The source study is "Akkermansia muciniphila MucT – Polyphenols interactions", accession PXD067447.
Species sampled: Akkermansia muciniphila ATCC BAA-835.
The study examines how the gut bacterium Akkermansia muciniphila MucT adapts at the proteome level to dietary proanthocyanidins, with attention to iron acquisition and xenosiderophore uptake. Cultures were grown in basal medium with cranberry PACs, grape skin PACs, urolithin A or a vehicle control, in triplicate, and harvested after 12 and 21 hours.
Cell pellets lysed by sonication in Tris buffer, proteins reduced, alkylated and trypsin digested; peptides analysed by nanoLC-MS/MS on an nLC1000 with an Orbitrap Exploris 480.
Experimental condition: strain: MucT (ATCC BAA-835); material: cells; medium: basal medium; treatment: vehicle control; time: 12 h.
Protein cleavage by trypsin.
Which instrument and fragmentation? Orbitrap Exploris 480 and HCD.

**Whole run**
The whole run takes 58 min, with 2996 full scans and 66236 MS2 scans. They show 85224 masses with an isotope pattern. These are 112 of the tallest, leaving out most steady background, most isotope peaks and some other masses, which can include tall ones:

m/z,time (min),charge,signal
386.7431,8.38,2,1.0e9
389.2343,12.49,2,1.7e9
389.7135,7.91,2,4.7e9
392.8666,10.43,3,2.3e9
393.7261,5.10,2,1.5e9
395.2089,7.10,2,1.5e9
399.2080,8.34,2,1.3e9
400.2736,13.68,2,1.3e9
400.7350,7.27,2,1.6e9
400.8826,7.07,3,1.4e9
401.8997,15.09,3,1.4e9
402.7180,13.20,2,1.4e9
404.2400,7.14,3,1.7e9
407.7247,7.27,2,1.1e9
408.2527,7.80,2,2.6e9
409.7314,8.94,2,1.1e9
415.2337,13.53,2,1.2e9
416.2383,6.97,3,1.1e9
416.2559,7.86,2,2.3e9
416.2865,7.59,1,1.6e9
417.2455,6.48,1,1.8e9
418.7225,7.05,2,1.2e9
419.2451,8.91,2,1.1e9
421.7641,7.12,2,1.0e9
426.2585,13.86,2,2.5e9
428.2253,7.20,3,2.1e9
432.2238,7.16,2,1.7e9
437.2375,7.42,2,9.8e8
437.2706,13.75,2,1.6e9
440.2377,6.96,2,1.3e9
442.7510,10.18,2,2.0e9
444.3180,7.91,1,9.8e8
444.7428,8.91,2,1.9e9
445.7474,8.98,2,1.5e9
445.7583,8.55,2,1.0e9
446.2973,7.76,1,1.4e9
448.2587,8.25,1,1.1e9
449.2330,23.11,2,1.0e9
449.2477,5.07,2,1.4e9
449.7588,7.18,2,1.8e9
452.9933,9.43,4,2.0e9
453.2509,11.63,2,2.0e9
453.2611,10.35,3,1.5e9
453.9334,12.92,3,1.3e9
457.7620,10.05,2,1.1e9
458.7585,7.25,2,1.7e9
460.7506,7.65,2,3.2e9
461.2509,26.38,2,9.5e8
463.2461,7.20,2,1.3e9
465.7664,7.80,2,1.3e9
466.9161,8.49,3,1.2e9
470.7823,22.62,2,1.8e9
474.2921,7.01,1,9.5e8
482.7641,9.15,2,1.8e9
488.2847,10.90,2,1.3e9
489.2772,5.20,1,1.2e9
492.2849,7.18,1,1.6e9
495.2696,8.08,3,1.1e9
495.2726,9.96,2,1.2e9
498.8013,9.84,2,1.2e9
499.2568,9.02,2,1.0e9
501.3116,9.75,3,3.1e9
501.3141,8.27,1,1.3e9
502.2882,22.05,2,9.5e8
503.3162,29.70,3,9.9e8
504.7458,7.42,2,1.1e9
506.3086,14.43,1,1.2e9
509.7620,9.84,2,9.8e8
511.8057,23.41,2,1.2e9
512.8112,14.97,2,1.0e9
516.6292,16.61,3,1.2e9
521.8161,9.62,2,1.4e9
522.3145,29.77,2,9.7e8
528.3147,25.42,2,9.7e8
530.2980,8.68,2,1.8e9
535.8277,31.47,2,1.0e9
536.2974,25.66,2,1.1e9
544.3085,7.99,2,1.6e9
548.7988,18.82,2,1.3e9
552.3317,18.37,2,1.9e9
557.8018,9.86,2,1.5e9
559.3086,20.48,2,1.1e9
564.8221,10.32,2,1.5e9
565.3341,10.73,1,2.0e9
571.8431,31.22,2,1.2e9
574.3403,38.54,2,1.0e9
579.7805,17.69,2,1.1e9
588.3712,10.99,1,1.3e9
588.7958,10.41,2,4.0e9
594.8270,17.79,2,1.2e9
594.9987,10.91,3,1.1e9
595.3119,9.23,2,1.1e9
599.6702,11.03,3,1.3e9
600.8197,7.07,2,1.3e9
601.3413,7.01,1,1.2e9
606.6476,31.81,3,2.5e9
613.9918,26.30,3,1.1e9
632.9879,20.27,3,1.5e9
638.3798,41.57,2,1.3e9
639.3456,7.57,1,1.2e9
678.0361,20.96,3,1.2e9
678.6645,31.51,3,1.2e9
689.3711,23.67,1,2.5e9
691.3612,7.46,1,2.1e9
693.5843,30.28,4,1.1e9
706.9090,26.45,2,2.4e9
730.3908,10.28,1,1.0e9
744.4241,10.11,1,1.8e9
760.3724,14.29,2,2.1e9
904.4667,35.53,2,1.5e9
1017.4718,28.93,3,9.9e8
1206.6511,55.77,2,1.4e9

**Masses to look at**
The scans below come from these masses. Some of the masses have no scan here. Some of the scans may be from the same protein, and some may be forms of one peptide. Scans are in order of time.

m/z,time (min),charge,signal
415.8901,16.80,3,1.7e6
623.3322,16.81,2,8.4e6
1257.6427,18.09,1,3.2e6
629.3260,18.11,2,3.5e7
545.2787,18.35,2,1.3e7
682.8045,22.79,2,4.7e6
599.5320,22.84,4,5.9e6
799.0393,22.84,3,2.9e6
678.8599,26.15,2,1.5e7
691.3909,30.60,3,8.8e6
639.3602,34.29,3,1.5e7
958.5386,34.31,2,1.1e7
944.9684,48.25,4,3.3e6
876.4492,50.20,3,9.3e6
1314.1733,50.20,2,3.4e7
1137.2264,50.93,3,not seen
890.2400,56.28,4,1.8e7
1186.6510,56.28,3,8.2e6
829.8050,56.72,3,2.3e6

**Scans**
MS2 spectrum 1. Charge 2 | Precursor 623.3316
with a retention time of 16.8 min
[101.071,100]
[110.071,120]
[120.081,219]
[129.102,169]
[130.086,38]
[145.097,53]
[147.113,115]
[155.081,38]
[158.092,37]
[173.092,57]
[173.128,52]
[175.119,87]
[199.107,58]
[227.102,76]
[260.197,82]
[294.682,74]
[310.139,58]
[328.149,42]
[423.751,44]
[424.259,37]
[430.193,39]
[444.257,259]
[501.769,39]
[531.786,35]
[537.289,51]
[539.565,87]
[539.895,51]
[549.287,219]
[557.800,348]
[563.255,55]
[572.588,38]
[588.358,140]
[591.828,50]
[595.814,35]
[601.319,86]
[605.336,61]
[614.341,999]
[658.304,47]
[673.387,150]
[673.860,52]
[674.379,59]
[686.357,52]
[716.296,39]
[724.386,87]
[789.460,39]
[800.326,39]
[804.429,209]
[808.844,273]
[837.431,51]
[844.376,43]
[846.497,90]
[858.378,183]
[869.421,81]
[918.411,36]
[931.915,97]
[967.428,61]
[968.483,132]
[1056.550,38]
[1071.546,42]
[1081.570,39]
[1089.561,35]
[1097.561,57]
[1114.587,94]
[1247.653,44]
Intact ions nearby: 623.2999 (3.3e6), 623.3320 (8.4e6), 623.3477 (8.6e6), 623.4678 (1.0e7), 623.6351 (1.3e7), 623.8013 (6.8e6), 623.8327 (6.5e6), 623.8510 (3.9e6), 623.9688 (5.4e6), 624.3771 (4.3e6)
Top hit: TAADAIDSAVRR (99%)
Protein: 3-isopropylmalate dehydrogenase (leuB, B2UQ84)
Peaks accounted for:
444.257,y8²⁺
588.358,y5
175.119,y1
173.092,b2
145.097,a2
686.357,y6-NH3
537.289,y10²⁺
658.304,b7
1071.546,b11
501.769,y9²⁺
430.193,b5
1056.550,y10-NH3
155.081,b2-H2O
158.092,y1-NH3

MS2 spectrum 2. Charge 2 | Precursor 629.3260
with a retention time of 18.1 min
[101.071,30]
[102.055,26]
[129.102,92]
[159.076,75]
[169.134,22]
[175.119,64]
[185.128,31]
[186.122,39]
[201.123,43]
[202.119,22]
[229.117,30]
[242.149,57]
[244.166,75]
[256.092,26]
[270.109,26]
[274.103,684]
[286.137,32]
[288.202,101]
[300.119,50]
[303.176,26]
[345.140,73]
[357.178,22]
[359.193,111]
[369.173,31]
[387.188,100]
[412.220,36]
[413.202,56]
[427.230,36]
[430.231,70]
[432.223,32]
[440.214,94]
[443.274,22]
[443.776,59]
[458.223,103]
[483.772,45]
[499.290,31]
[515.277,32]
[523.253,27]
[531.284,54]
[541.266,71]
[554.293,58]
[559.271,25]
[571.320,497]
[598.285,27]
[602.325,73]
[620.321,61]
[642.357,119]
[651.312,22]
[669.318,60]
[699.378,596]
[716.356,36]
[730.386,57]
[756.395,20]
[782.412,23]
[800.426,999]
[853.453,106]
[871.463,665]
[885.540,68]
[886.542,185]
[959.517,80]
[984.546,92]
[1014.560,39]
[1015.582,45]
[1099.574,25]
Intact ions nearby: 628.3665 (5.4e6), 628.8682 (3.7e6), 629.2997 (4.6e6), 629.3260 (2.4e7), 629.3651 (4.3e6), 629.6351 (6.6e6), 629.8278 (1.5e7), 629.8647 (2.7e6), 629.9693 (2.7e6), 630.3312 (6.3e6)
Top hit: TGDLATGAPGEIR (99%)
Protein: 3-isopropylmalate dehydrogenase (leuB, B2UQ84)
Peaks accounted for:
800.426,y8
274.103,b3
871.463,y9
699.378,y7
571.320,y5
642.357,y6
359.193,a4
853.453,y9-H2O
458.223,b5
288.202,y2
387.188,b4
440.214,b5-H2O
984.546,y10
159.076,b2
541.266,b6-H2O
430.231,a5
175.119,y1
620.321,parent-H2O²⁺
669.318,b8-H2O
554.293,y5-NH3
483.772,y10-H2O²⁺
201.123,internal DL-CO
427.230,y9-H2O²⁺
286.137,internal GDL
185.128,internal LA
369.173,b4-H2O
229.117,internal DL
598.285,b7-H2O
102.055,immonium E
256.092,b3-H2O
559.271,b6
1099.574,y11
782.412,y8-H2O
357.178,internal GDLA

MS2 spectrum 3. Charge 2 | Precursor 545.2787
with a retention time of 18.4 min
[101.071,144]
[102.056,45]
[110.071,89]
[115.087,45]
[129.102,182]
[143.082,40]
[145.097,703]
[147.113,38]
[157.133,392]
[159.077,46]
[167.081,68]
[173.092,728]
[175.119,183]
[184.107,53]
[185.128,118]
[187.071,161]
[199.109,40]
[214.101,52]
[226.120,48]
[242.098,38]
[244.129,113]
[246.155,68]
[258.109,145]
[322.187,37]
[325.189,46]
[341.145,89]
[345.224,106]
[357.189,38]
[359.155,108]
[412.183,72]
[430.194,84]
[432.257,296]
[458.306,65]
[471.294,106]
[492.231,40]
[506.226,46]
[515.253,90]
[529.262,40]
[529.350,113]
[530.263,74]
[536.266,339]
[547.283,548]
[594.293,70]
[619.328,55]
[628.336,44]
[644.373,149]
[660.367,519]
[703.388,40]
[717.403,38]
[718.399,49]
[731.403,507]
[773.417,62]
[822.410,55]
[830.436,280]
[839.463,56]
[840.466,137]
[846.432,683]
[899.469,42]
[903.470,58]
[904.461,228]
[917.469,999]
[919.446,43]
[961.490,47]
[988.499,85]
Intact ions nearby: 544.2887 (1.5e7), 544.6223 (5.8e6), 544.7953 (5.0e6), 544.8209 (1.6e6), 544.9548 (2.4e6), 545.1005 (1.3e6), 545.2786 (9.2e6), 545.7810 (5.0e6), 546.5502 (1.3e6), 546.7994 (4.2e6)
Compared with scan 1, the neutral mass is about 156.11 Da lighter. The peaks in common include that scan's b2, b5 and y1. Moved by the same mass: scan 1's y5 to 432.257 (y4 here).
Top hit: TAADAIDSAVR (99%)
Protein: 3-isopropylmalate dehydrogenase (leuB, B2UQ84)
Peaks accounted for:
917.469,y9
173.092,b2
145.097,a2
846.432,y8
547.283,y5
660.367,y6
731.403,y7
157.133,internal AI-CO
432.257,y4
175.119,y1
187.071,internal AD
258.109,internal AAD
185.128,internal AI
244.129,b3
359.155,b4
345.224,y3
341.145,b4-H2O
988.499,y10
430.194,b5
412.183,b5-H2O
226.120,b3-H2O
159.077,internal SA
115.087,internal AA-CO
143.082,internal AA

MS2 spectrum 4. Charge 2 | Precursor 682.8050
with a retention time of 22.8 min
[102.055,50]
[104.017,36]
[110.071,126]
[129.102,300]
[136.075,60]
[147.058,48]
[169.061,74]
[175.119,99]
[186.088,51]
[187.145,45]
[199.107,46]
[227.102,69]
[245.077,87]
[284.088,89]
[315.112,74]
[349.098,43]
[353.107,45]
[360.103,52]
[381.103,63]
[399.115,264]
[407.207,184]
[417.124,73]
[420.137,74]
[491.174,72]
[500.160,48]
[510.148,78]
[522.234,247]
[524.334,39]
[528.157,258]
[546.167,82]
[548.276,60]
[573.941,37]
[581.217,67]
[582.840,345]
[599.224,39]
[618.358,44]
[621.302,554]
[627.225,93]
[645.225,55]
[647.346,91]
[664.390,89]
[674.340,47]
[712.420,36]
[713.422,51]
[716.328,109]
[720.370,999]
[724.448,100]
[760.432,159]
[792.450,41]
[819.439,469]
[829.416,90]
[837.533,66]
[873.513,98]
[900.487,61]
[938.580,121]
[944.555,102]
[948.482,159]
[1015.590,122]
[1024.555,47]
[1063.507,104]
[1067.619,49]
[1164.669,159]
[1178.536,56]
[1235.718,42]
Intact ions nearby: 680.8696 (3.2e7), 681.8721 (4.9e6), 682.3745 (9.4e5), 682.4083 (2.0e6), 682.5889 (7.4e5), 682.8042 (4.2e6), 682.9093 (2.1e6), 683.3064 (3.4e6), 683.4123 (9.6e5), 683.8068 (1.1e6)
Top hit: EGDDEVVVDTMR (99%)
Protein: 3-isopropylmalate dehydrogenase (leuB, B2UQ84)
Peaks accounted for:
720.370,y6
621.302,y5
819.439,y7
399.115,b4-H2O
528.157,b5-H2O
522.234,y4
407.207,y3
948.482,y8
1063.507,y9
175.119,y1
627.225,b6-H2O
284.088,b3-H2O
245.077,internal DE
546.167,b5
169.061,b2-H2O
417.124,b4
1178.536,y10
360.103,internal DDE
102.055,a1
Probably mixed in: KAPETLSLVHLR, 2+, precursor 682.41. Ions: y4 524.334, y6 724.448, y7 837.533, y8 938.580, y9 1067.619, y10 1164.669, y11 1235.718

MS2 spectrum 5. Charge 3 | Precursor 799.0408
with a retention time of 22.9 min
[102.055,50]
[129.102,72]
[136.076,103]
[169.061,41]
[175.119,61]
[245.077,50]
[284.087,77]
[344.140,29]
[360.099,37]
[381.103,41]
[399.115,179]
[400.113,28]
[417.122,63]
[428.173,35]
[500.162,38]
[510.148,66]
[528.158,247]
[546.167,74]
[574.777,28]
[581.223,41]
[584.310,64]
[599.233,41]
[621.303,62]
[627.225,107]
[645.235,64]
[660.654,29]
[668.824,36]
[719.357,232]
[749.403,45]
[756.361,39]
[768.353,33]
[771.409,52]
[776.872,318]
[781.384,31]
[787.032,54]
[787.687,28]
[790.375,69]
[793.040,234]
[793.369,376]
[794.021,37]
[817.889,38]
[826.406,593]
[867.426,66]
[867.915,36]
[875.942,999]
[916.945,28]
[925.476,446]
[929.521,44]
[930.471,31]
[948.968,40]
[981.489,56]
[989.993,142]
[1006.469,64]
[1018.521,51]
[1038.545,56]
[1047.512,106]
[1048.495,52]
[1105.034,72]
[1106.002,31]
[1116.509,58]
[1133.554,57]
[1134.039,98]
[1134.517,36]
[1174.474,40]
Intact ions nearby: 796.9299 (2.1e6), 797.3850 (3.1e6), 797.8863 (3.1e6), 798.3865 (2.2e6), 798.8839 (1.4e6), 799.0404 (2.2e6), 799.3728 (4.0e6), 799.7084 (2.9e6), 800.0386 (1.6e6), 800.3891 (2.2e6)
Relative to scan 4, this peptide measures about 1030.51 Da heavier. The peaks in common include that scan's b4, b5 and y1.
Top hit: EGDDEVVVDTMRYHKSEMVR (99%)
Protein: 3-isopropylmalate dehydrogenase (leuB, B2UQ84)
Peaks accounted for:
875.942,y14²⁺
826.406,y13²⁺
925.476,y15²⁺
793.369,parent-NH3³⁺
776.872,y12²⁺
528.158,b5-H2O
793.040,parent-H2O³⁺
719.357,y11²⁺
399.115,b4-H2O
989.993,y16²⁺
627.225,b6-H2O
1047.512,y17²⁺
136.076,immonium Y
284.087,b3-H2O
546.167,b5
1105.034,y18²⁺
867.426,y14-NH3²⁺
645.235,b6
417.122,b4
621.303,y5
175.119,y1
981.489,y16-NH3²⁺
245.077,internal DE
102.055,a1
749.403,y6
169.061,b2-H2O
817.889,y13-NH3²⁺
768.353,y12-NH3²⁺

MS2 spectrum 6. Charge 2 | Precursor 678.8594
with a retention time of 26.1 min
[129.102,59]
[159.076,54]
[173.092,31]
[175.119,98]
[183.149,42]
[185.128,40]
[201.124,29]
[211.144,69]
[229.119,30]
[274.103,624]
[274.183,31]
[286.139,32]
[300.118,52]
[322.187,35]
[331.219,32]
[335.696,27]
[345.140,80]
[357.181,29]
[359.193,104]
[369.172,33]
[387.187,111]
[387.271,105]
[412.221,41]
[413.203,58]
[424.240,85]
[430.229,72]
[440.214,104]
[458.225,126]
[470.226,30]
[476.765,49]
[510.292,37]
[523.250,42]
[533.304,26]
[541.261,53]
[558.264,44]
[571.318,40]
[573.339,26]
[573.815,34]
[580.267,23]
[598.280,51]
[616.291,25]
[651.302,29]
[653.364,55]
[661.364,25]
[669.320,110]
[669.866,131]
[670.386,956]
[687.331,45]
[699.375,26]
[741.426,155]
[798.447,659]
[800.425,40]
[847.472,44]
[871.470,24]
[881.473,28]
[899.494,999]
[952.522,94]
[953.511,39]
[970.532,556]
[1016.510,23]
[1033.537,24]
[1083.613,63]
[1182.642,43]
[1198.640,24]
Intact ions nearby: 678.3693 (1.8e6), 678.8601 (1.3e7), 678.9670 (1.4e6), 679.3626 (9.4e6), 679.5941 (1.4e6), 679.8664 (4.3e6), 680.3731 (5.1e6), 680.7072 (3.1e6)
Against scan 2, the neutral mass is about 99.07 Da heavier. Shared peaks include scan 2's b2, b3, b4 and b5. Moved by the same mass: scan 2's y2 to 387.271 (y3 here), y5 to 670.386 (y6 here), y6 to 741.426 (y7 here), y7 to 798.447 (y8 here), y8 to 899.494 (y9 here).
Top hit: TGDLATGAPGEIRV (99%)
Protein: 3-isopropylmalate dehydrogenase (leuB, B2UQ84)
Peaks accounted for:
899.494,y9
670.386,y6
798.447,y8
274.103,b3
970.532,y10
741.426,y7
458.225,b5
387.187,b4
669.320,b8-H2O
387.271,y3
440.214,b5-H2O
359.193,a4
952.522,y10-H2O
430.229,a5
1083.613,y11
653.364,y6-NH3
159.076,b2
541.261,b6-H2O
598.280,b7-H2O
476.765,y10-H2O²⁺
687.331,b8
185.128,internal LA
953.511,y10-NH3
286.139,internal GDL
173.092,internal AT
229.119,internal DL
201.124,internal DL-CO
573.339,y5
533.304,y11-H2O²⁺
616.291,b7
1198.640,y12

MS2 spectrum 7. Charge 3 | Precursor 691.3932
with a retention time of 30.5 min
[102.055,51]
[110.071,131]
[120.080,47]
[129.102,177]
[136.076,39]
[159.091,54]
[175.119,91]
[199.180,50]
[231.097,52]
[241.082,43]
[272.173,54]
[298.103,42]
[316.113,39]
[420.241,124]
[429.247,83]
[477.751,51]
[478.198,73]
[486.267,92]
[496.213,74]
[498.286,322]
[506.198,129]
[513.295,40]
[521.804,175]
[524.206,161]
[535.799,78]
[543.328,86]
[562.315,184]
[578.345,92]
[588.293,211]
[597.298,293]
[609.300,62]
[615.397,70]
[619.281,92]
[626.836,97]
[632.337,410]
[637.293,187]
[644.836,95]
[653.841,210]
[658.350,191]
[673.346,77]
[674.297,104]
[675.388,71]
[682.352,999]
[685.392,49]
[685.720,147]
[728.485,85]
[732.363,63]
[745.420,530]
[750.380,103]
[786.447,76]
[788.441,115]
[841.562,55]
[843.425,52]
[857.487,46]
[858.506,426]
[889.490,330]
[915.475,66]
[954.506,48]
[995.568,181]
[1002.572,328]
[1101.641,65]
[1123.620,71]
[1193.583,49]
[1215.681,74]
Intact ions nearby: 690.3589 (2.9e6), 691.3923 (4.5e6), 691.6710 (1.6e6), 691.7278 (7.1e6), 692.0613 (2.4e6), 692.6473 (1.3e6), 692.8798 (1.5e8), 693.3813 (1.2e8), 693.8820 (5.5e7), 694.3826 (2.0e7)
Top hit: RVTSVDKANVLTNSLLWR (99%)
Protein: 3-isopropylmalate dehydrogenase (leuB, B2UQ84)
Peaks accounted for:
889.490,y7
1002.572,y8
658.350,b6
685.720,parent-NH3³⁺
420.241,b8-H2O²⁺
788.441,y6
486.267,b9²⁺
175.119,y1
543.328,b5
429.247,b8²⁺
535.799,b10²⁺
786.447,b7
1215.681,y10
1101.641,y9
159.091,immonium W
477.751,b9-NH3²⁺
685.392,parent-H2O³⁺
954.506,b9-NH3
120.080,b2-NH3²⁺
857.487,b8

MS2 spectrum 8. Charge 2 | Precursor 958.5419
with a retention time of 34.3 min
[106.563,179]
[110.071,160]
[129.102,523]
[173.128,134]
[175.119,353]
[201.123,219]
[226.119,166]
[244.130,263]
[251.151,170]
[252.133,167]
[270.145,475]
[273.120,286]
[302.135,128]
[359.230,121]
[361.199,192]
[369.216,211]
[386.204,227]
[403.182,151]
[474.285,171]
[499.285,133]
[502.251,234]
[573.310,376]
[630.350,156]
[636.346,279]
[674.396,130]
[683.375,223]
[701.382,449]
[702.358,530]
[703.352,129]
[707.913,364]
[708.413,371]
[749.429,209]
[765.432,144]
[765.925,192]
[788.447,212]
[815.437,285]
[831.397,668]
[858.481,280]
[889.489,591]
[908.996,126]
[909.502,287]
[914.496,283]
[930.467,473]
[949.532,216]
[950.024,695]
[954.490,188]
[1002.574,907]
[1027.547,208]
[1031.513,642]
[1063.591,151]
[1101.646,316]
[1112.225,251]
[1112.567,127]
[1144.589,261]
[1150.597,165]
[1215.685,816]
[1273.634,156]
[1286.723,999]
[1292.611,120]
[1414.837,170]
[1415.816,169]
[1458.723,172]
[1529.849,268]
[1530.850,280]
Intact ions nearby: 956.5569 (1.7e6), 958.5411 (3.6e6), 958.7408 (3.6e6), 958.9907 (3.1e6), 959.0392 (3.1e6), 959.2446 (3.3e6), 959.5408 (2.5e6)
Compared with scan 7, this peptide measures about 156.09 Da lighter. Recurring here: that scan's y1, y6, y7, y8, y9 and y10. Shifted by that mass: that scan's b6 to 502.251 (b5 here), b7 to 630.350 (b6 here), b8 to 701.382 (b7 here).
Top hit: VTSVDKANVLTNSLLWR (90%)
Protein: 3-isopropylmalate dehydrogenase (leuB, B2UQ84)
Peaks accounted for:
1286.723,y11
1002.574,y8
1215.685,y10
950.024,parent-NH3²⁺
889.489,y7
270.145,b3-H2O
701.382,b7
708.413,y12²⁺ M+1
707.913,y12²⁺
175.119,y1
1101.646,y9
815.437,b8
914.496,b9
858.481,y15²⁺
1530.850,y13 M+1
1529.849,y13
244.130,internal DK
502.251,b5
683.375,b7-H2O
201.123,b2
949.532,parent-H2O²⁺
788.447,y6
369.216,b4-H2O
361.199,y2
474.285,y3
630.350,b6
403.182,internal TSVD
765.432,y13²⁺
173.128,a2
674.396,y5
302.135,internal SVD
908.996,y16²⁺
Probably mixed in: TGNLLHLSGGISVNGDDKYFGKVGQELTVEEGQAAAR, 4+, precursor 958.49. Ions: b3 273.120, b4 386.204, b5 499.285, y6 573.310, b6 636.346, y7 702.358, b7 749.429, y8 831.397, y9 930.467, y10 1031.513, b11 1063.591, y12 1273.634, y14 1458.723

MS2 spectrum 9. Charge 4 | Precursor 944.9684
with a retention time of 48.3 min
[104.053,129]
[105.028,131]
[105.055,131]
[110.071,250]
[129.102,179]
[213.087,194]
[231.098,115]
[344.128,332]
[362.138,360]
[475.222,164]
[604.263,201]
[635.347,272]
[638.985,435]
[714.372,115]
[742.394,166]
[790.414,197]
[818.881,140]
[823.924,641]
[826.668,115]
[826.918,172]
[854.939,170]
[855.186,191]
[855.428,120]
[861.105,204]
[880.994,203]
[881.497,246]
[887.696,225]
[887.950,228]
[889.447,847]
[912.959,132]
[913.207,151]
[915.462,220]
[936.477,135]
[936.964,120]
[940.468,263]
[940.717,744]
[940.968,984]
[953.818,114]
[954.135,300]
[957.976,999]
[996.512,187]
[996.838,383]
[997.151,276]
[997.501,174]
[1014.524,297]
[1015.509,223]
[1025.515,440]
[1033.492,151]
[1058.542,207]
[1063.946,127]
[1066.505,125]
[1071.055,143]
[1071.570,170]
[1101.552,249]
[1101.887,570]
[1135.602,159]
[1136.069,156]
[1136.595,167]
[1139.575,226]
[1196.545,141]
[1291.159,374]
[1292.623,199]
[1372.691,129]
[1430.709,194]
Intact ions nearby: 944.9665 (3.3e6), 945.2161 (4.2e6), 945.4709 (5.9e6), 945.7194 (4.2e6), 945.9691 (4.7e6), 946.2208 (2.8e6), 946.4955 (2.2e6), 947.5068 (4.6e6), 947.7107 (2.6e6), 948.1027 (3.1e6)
Top hit: ETMIEVSKDYPDVELLHMYVDNAAMQLVRNPR (99%)
Protein: 3-isopropylmalate dehydrogenase (leuB, B2UQ84)
Peaks accounted for:
957.976,y16²⁺
940.968,parent-NH3⁴⁺ M+1
889.447,y15²⁺
940.717,parent-NH3⁴⁺
823.924,y14²⁺
1101.887,y28³⁺ M+1
1025.515,y26³⁺
638.985,y16³⁺
996.838,y25³⁺ M+1
1291.159,y22²⁺
362.138,b3
344.128,b3-H2O
1014.524,y17²⁺
635.347,y11²⁺
940.468,parent-H2O⁴⁺
110.071,immonium H
1101.552,y28³⁺
915.462,y23³⁺
1058.542,y27³⁺
861.105,y22³⁺
604.263,b5
790.414,y20³⁺
213.087,b2-H2O
996.512,y25³⁺
742.394,y13²⁺
475.222,b4
1033.492,b9
1071.055,y18²⁺
1196.545,b10
818.881,b14²⁺
104.053,immonium M
1372.691,y23²⁺
714.372,y18³⁺
231.098,b2

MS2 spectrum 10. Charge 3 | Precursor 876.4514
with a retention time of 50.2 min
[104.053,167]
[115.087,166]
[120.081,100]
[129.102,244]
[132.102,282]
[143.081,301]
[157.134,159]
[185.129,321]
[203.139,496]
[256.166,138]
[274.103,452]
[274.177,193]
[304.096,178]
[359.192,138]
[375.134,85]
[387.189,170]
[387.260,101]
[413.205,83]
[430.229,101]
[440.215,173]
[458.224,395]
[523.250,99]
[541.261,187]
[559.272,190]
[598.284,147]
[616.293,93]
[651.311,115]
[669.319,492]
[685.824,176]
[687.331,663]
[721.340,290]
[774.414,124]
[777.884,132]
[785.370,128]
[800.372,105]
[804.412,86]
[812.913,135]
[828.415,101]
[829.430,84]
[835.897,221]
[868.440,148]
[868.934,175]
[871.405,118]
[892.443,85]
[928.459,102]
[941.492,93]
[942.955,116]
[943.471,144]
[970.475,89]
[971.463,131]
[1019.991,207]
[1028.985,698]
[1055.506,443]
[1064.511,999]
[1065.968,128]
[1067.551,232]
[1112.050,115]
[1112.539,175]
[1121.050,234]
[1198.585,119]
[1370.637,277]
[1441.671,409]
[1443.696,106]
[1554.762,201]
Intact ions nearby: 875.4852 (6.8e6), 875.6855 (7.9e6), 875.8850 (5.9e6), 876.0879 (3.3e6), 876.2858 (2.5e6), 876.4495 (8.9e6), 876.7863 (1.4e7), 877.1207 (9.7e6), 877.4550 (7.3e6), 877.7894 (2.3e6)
Compared with scan 6, this peptide measures about 1270.63 Da heavier. Shared peaks include that scan's b3, b4, b5, b7 and b8.
Top hit: TGDLATGAPGEIRVNTAEMGDAIIAAL (99%)
Protein: 3-isopropylmalate dehydrogenase (leuB, B2UQ84)
Peaks accounted for:
1064.511,b22²⁺
1028.985,b21²⁺
687.331,b8
203.139,y2
669.319,b8-H2O
274.103,b3
1055.506,b22-H2O²⁺
458.224,b5
185.129,y2-H2O
143.081,internal AA
132.102,y1
1121.050,b23²⁺
274.177,y3
559.272,b6
541.261,b6-H2O
304.096,internal MGD
868.934,b18-NH3²⁺
1112.539,b23-NH3²⁺
440.215,b5-H2O
387.189,b4
104.053,immonium M
115.087,internal AA-CO
868.440,b18-H2O²⁺
598.284,b7-H2O
359.192,a4
256.166,y3-H2O
812.913,b17²⁺
971.463,b20²⁺
942.955,b19²⁺
1112.050,b23-H2O²⁺
387.260,y4
430.229,a5
616.293,b7
804.412,b17-NH3²⁺
375.134,internal MGDA

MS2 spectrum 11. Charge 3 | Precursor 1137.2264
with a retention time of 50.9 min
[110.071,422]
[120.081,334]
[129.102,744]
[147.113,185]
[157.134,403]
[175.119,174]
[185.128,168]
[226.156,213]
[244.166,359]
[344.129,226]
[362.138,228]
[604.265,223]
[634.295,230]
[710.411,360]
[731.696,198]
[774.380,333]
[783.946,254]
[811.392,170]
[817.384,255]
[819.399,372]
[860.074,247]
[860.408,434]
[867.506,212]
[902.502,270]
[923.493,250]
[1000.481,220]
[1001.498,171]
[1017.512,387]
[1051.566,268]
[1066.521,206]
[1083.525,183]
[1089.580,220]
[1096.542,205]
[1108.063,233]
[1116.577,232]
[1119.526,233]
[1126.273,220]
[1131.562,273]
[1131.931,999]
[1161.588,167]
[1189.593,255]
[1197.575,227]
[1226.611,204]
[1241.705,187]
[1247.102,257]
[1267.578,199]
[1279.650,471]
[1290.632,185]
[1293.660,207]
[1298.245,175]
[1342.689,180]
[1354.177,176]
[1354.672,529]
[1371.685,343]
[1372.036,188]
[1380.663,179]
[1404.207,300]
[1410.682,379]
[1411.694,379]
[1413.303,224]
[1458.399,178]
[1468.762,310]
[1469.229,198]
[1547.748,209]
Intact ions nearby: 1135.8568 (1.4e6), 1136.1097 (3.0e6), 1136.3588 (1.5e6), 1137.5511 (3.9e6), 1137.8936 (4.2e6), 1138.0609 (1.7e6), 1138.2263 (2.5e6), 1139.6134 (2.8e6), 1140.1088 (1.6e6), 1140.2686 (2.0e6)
Compared with scan 9, this peptide measures about 367.19 Da lighter. Recurring here: scan 9's b3 and b5. Moved by the same mass, divided by the ion's charge: scan 9's y16²⁺ to 774.380 (y13²⁺ here).
Top hit: ETMIEVSKDYPDVELLHMYVDNAAMQLVR (90%)
Protein: 3-isopropylmalate dehydrogenase (leuB, B2UQ84)
Peaks accounted for:
1354.672,y23²⁺ M+1
1279.650,y11
110.071,immonium H
1017.512,y9
1411.694,y12 M+1
1410.682,y12
774.380,y13²⁺
1131.562,parent-NH3³⁺
902.502,y8
1116.577,y10
362.138,b3
344.129,b3-H2O
604.265,b5
1000.481,b17²⁺
1547.748,y13
1354.177,y23²⁺
175.119,y1
1001.498,y17²⁺

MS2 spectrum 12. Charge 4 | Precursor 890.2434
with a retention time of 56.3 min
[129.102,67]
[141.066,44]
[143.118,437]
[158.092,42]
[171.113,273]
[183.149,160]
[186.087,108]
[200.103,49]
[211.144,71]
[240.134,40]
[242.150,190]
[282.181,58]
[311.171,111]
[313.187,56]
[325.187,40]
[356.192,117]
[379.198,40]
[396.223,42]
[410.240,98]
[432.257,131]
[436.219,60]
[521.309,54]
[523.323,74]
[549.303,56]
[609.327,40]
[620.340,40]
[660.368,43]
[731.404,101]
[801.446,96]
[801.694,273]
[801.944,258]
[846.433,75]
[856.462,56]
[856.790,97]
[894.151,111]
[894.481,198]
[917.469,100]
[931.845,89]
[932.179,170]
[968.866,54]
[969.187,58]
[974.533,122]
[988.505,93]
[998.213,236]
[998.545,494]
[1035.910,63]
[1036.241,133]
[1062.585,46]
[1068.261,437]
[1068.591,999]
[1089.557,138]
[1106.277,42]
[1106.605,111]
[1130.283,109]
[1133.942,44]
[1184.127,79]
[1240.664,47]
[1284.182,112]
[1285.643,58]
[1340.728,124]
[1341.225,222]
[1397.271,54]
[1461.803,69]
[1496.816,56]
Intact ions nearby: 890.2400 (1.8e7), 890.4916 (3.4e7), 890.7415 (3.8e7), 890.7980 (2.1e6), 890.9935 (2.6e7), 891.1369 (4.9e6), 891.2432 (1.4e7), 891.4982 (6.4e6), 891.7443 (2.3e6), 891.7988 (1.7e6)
Compared with scan 3, the neutral mass is about 2468.40 Da heavier. Shared peaks include that scan's y4, y6, y7, y8, y9 and y10.
Top hit: GIANPIAQILSLSMLLRYSLGEKTAADAIDSAVR (99%)
Protein: 3-isopropylmalate dehydrogenase (leuB, B2UQ84)
Peaks accounted for:
1068.591,y30³⁺ M+1
998.545,y28³⁺ M+1
1068.261,y30³⁺
143.118,a2
171.113,b2
998.213,y28³⁺
1341.225,y25²⁺ M+1
894.481,y25³⁺ M+1
242.150,b3
932.179,y26³⁺ M+1
183.149,internal PI-CO
1089.557,y11
1036.241,y29³⁺ M+1
432.257,y4
1340.728,y25²⁺
974.533,y27³⁺
356.192,b4
1284.182,y24²⁺
1106.605,y31³⁺ M+1
894.151,y25³⁺
186.087,internal AN
731.404,y7
917.469,y9
410.240,internal PIAQ
856.790,y24³⁺ M+1
988.505,y10
931.845,y26³⁺
1184.127,y22²⁺
846.433,y8
523.323,internal PIAQI
211.144,internal PI
1035.910,y29³⁺
436.219,b5-NH3
282.181,internal PIA
313.187,internal IAQ
549.303,b6-NH3
856.462,y24³⁺
1496.816,y28²⁺
1397.271,y26²⁺
200.103,internal AQ
1240.664,y23²⁺
660.368,y6
396.223,internal IANP
158.092,y1-NH3
1106.277,y31³⁺
325.187,internal NPI
620.340,b7-NH3
609.327,y12²⁺

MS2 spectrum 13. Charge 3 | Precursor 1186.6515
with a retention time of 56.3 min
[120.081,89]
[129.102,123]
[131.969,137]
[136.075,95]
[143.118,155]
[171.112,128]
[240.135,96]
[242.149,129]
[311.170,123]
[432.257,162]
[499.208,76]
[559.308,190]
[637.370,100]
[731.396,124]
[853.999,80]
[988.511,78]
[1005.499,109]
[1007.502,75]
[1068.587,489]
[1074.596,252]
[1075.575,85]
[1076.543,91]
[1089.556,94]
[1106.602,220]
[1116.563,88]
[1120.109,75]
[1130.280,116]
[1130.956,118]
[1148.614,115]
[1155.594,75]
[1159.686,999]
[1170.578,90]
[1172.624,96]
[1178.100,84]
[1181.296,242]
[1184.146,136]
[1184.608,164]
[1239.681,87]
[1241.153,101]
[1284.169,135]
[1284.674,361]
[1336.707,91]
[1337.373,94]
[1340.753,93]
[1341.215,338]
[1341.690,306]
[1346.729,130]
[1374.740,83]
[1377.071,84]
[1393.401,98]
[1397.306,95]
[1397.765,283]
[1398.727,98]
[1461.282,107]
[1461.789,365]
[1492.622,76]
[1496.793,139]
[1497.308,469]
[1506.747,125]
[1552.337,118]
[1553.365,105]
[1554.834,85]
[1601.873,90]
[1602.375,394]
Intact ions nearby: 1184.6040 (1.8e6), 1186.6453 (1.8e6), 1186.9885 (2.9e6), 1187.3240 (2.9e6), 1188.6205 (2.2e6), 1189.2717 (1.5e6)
Same neutral mass as scan 12, in a different charge state and at about the same time. Shared peaks include scan 12's b2, b3, y4, y7, y10, y11, y24²⁺ and y28²⁺.
Top hit: GIANPIAQILSLSMLLRYSLGEKTAADAIDSAVR (90%)
Protein: 3-isopropylmalate dehydrogenase (leuB, B2UQ84)
Peaks accounted for:
1497.308,b29-H2O²⁺
1284.674,y24²⁺ M+1
432.257,y4
143.118,a2
1496.793,y28²⁺
1284.169,y24²⁺
242.149,b3
171.112,b2
731.396,y7
1461.282,y27²⁺
1553.365,y29²⁺
637.370,b7
136.075,immonium Y
1089.556,y11
1601.873,y30²⁺
1554.834,b30-H2O²⁺
988.511,y10

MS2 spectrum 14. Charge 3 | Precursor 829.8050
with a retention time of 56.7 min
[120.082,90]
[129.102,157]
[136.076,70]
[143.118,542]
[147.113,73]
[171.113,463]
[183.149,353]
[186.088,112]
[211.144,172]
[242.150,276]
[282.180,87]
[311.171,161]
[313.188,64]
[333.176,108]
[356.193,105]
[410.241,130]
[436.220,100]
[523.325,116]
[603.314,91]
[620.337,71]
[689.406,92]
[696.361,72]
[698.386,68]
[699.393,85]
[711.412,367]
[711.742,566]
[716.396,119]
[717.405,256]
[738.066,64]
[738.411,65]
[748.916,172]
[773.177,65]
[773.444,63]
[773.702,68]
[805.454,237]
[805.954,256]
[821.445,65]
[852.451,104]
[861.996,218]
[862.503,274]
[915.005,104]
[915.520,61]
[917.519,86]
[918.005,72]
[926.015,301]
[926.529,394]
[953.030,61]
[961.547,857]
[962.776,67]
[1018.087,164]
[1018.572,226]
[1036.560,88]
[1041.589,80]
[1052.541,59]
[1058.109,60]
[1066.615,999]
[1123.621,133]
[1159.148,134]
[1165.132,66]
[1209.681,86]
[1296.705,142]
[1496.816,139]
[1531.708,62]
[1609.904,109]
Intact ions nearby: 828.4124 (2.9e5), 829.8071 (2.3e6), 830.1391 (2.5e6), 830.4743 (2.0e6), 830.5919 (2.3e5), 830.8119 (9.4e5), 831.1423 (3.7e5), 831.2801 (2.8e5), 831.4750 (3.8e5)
Relative to scan 13, this peptide measures about 1070.54 Da lighter. Shared peaks include that scan's b2 and b3. Moved by the same mass, divided by the ion's charge: that scan's y24²⁺ to 748.916 (y13²⁺ here), y27²⁺ to 926.015 (y16²⁺ here), y29²⁺ to 1018.087 (y18²⁺ here), y30²⁺ to 1066.615 (y19²⁺ here).
Top hit: GIANPIAQILSLSMLLRYSLGEK (99%)
Protein: 3-isopropylmalate dehydrogenase (leuB, B2UQ84)
Peaks accounted for:
1066.615,y19²⁺
961.547,y17²⁺
143.118,a2
171.113,b2
183.149,internal PI-CO
926.015,y16²⁺
242.150,b3
862.503,y15²⁺ M+1
805.954,y14²⁺ M+1
805.454,y14²⁺
861.996,y15²⁺
748.916,y13²⁺
211.144,internal PI
1018.087,y18²⁺
129.102,y1-H2O
1296.705,y11
1496.816,y13
1159.148,y21²⁺
1123.621,y20²⁺
410.241,internal PIAQ
523.325,internal PIAQI
186.088,internal AN
1609.904,y14
333.176,y3
356.193,b4
852.451,y7
436.220,b5-NH3
282.180,internal PIA
917.519,y16-NH3²⁺
1209.681,y10
147.113,y1
696.361,y6
620.337,b7-NH3
136.076,immonium Y
313.188,internal IAQ
953.030,y17-NH3²⁺
1058.109,y19-NH3²⁺

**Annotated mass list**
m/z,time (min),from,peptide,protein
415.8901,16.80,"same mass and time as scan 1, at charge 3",TAADAIDSAVRR,leuB
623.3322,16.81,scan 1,TAADAIDSAVRR,leuB
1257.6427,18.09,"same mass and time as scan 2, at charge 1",TGDLATGAPGEIR,leuB
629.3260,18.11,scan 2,TGDLATGAPGEIR,leuB
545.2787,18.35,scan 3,TAADAIDSAVR,leuB
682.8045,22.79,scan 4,EGDDEVVVDTMR,leuB
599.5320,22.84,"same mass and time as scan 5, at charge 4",EGDDEVVVDTMRYHKSEMVR,leuB
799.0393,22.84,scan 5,EGDDEVVVDTMRYHKSEMVR,leuB
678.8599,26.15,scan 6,TGDLATGAPGEIRV,leuB
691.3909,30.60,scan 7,RVTSVDKANVLTNSLLWR,leuB
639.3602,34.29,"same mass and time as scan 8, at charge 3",VTSVDKANVLTNSLLWR,leuB
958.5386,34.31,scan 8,VTSVDKANVLTNSLLWR,leuB
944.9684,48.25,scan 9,ETMIEVSKDYPDVELLHMYVDNAAMQLVRNPR,leuB
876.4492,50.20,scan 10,TGDLATGAPGEIRVNTAEMGDAIIAAL,leuB
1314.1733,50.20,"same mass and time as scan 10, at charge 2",TGDLATGAPGEIRVNTAEMGDAIIAAL,leuB
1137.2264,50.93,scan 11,ETMIEVSKDYPDVELLHMYVDNAAMQLVR,leuB
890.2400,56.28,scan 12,GIANPIAQILSLSMLLRYSLGEKTAADAIDSAVR,leuB
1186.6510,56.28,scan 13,GIANPIAQILSLSMLLRYSLGEKTAADAIDSAVR,leuB
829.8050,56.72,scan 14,GIANPIAQILSLSMLLRYSLGEK,leuB

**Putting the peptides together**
- Scans 1, 2, 3, 4, 5, 6, 7, 8, 9, 10, 11, 12, 13 and 14: 13 peptides of 3-isopropylmalate dehydrogenase (leuB, B2UQ84). These scans cover residues 156-175, 190-239, 301-335 and 343-369 of its 369 residues.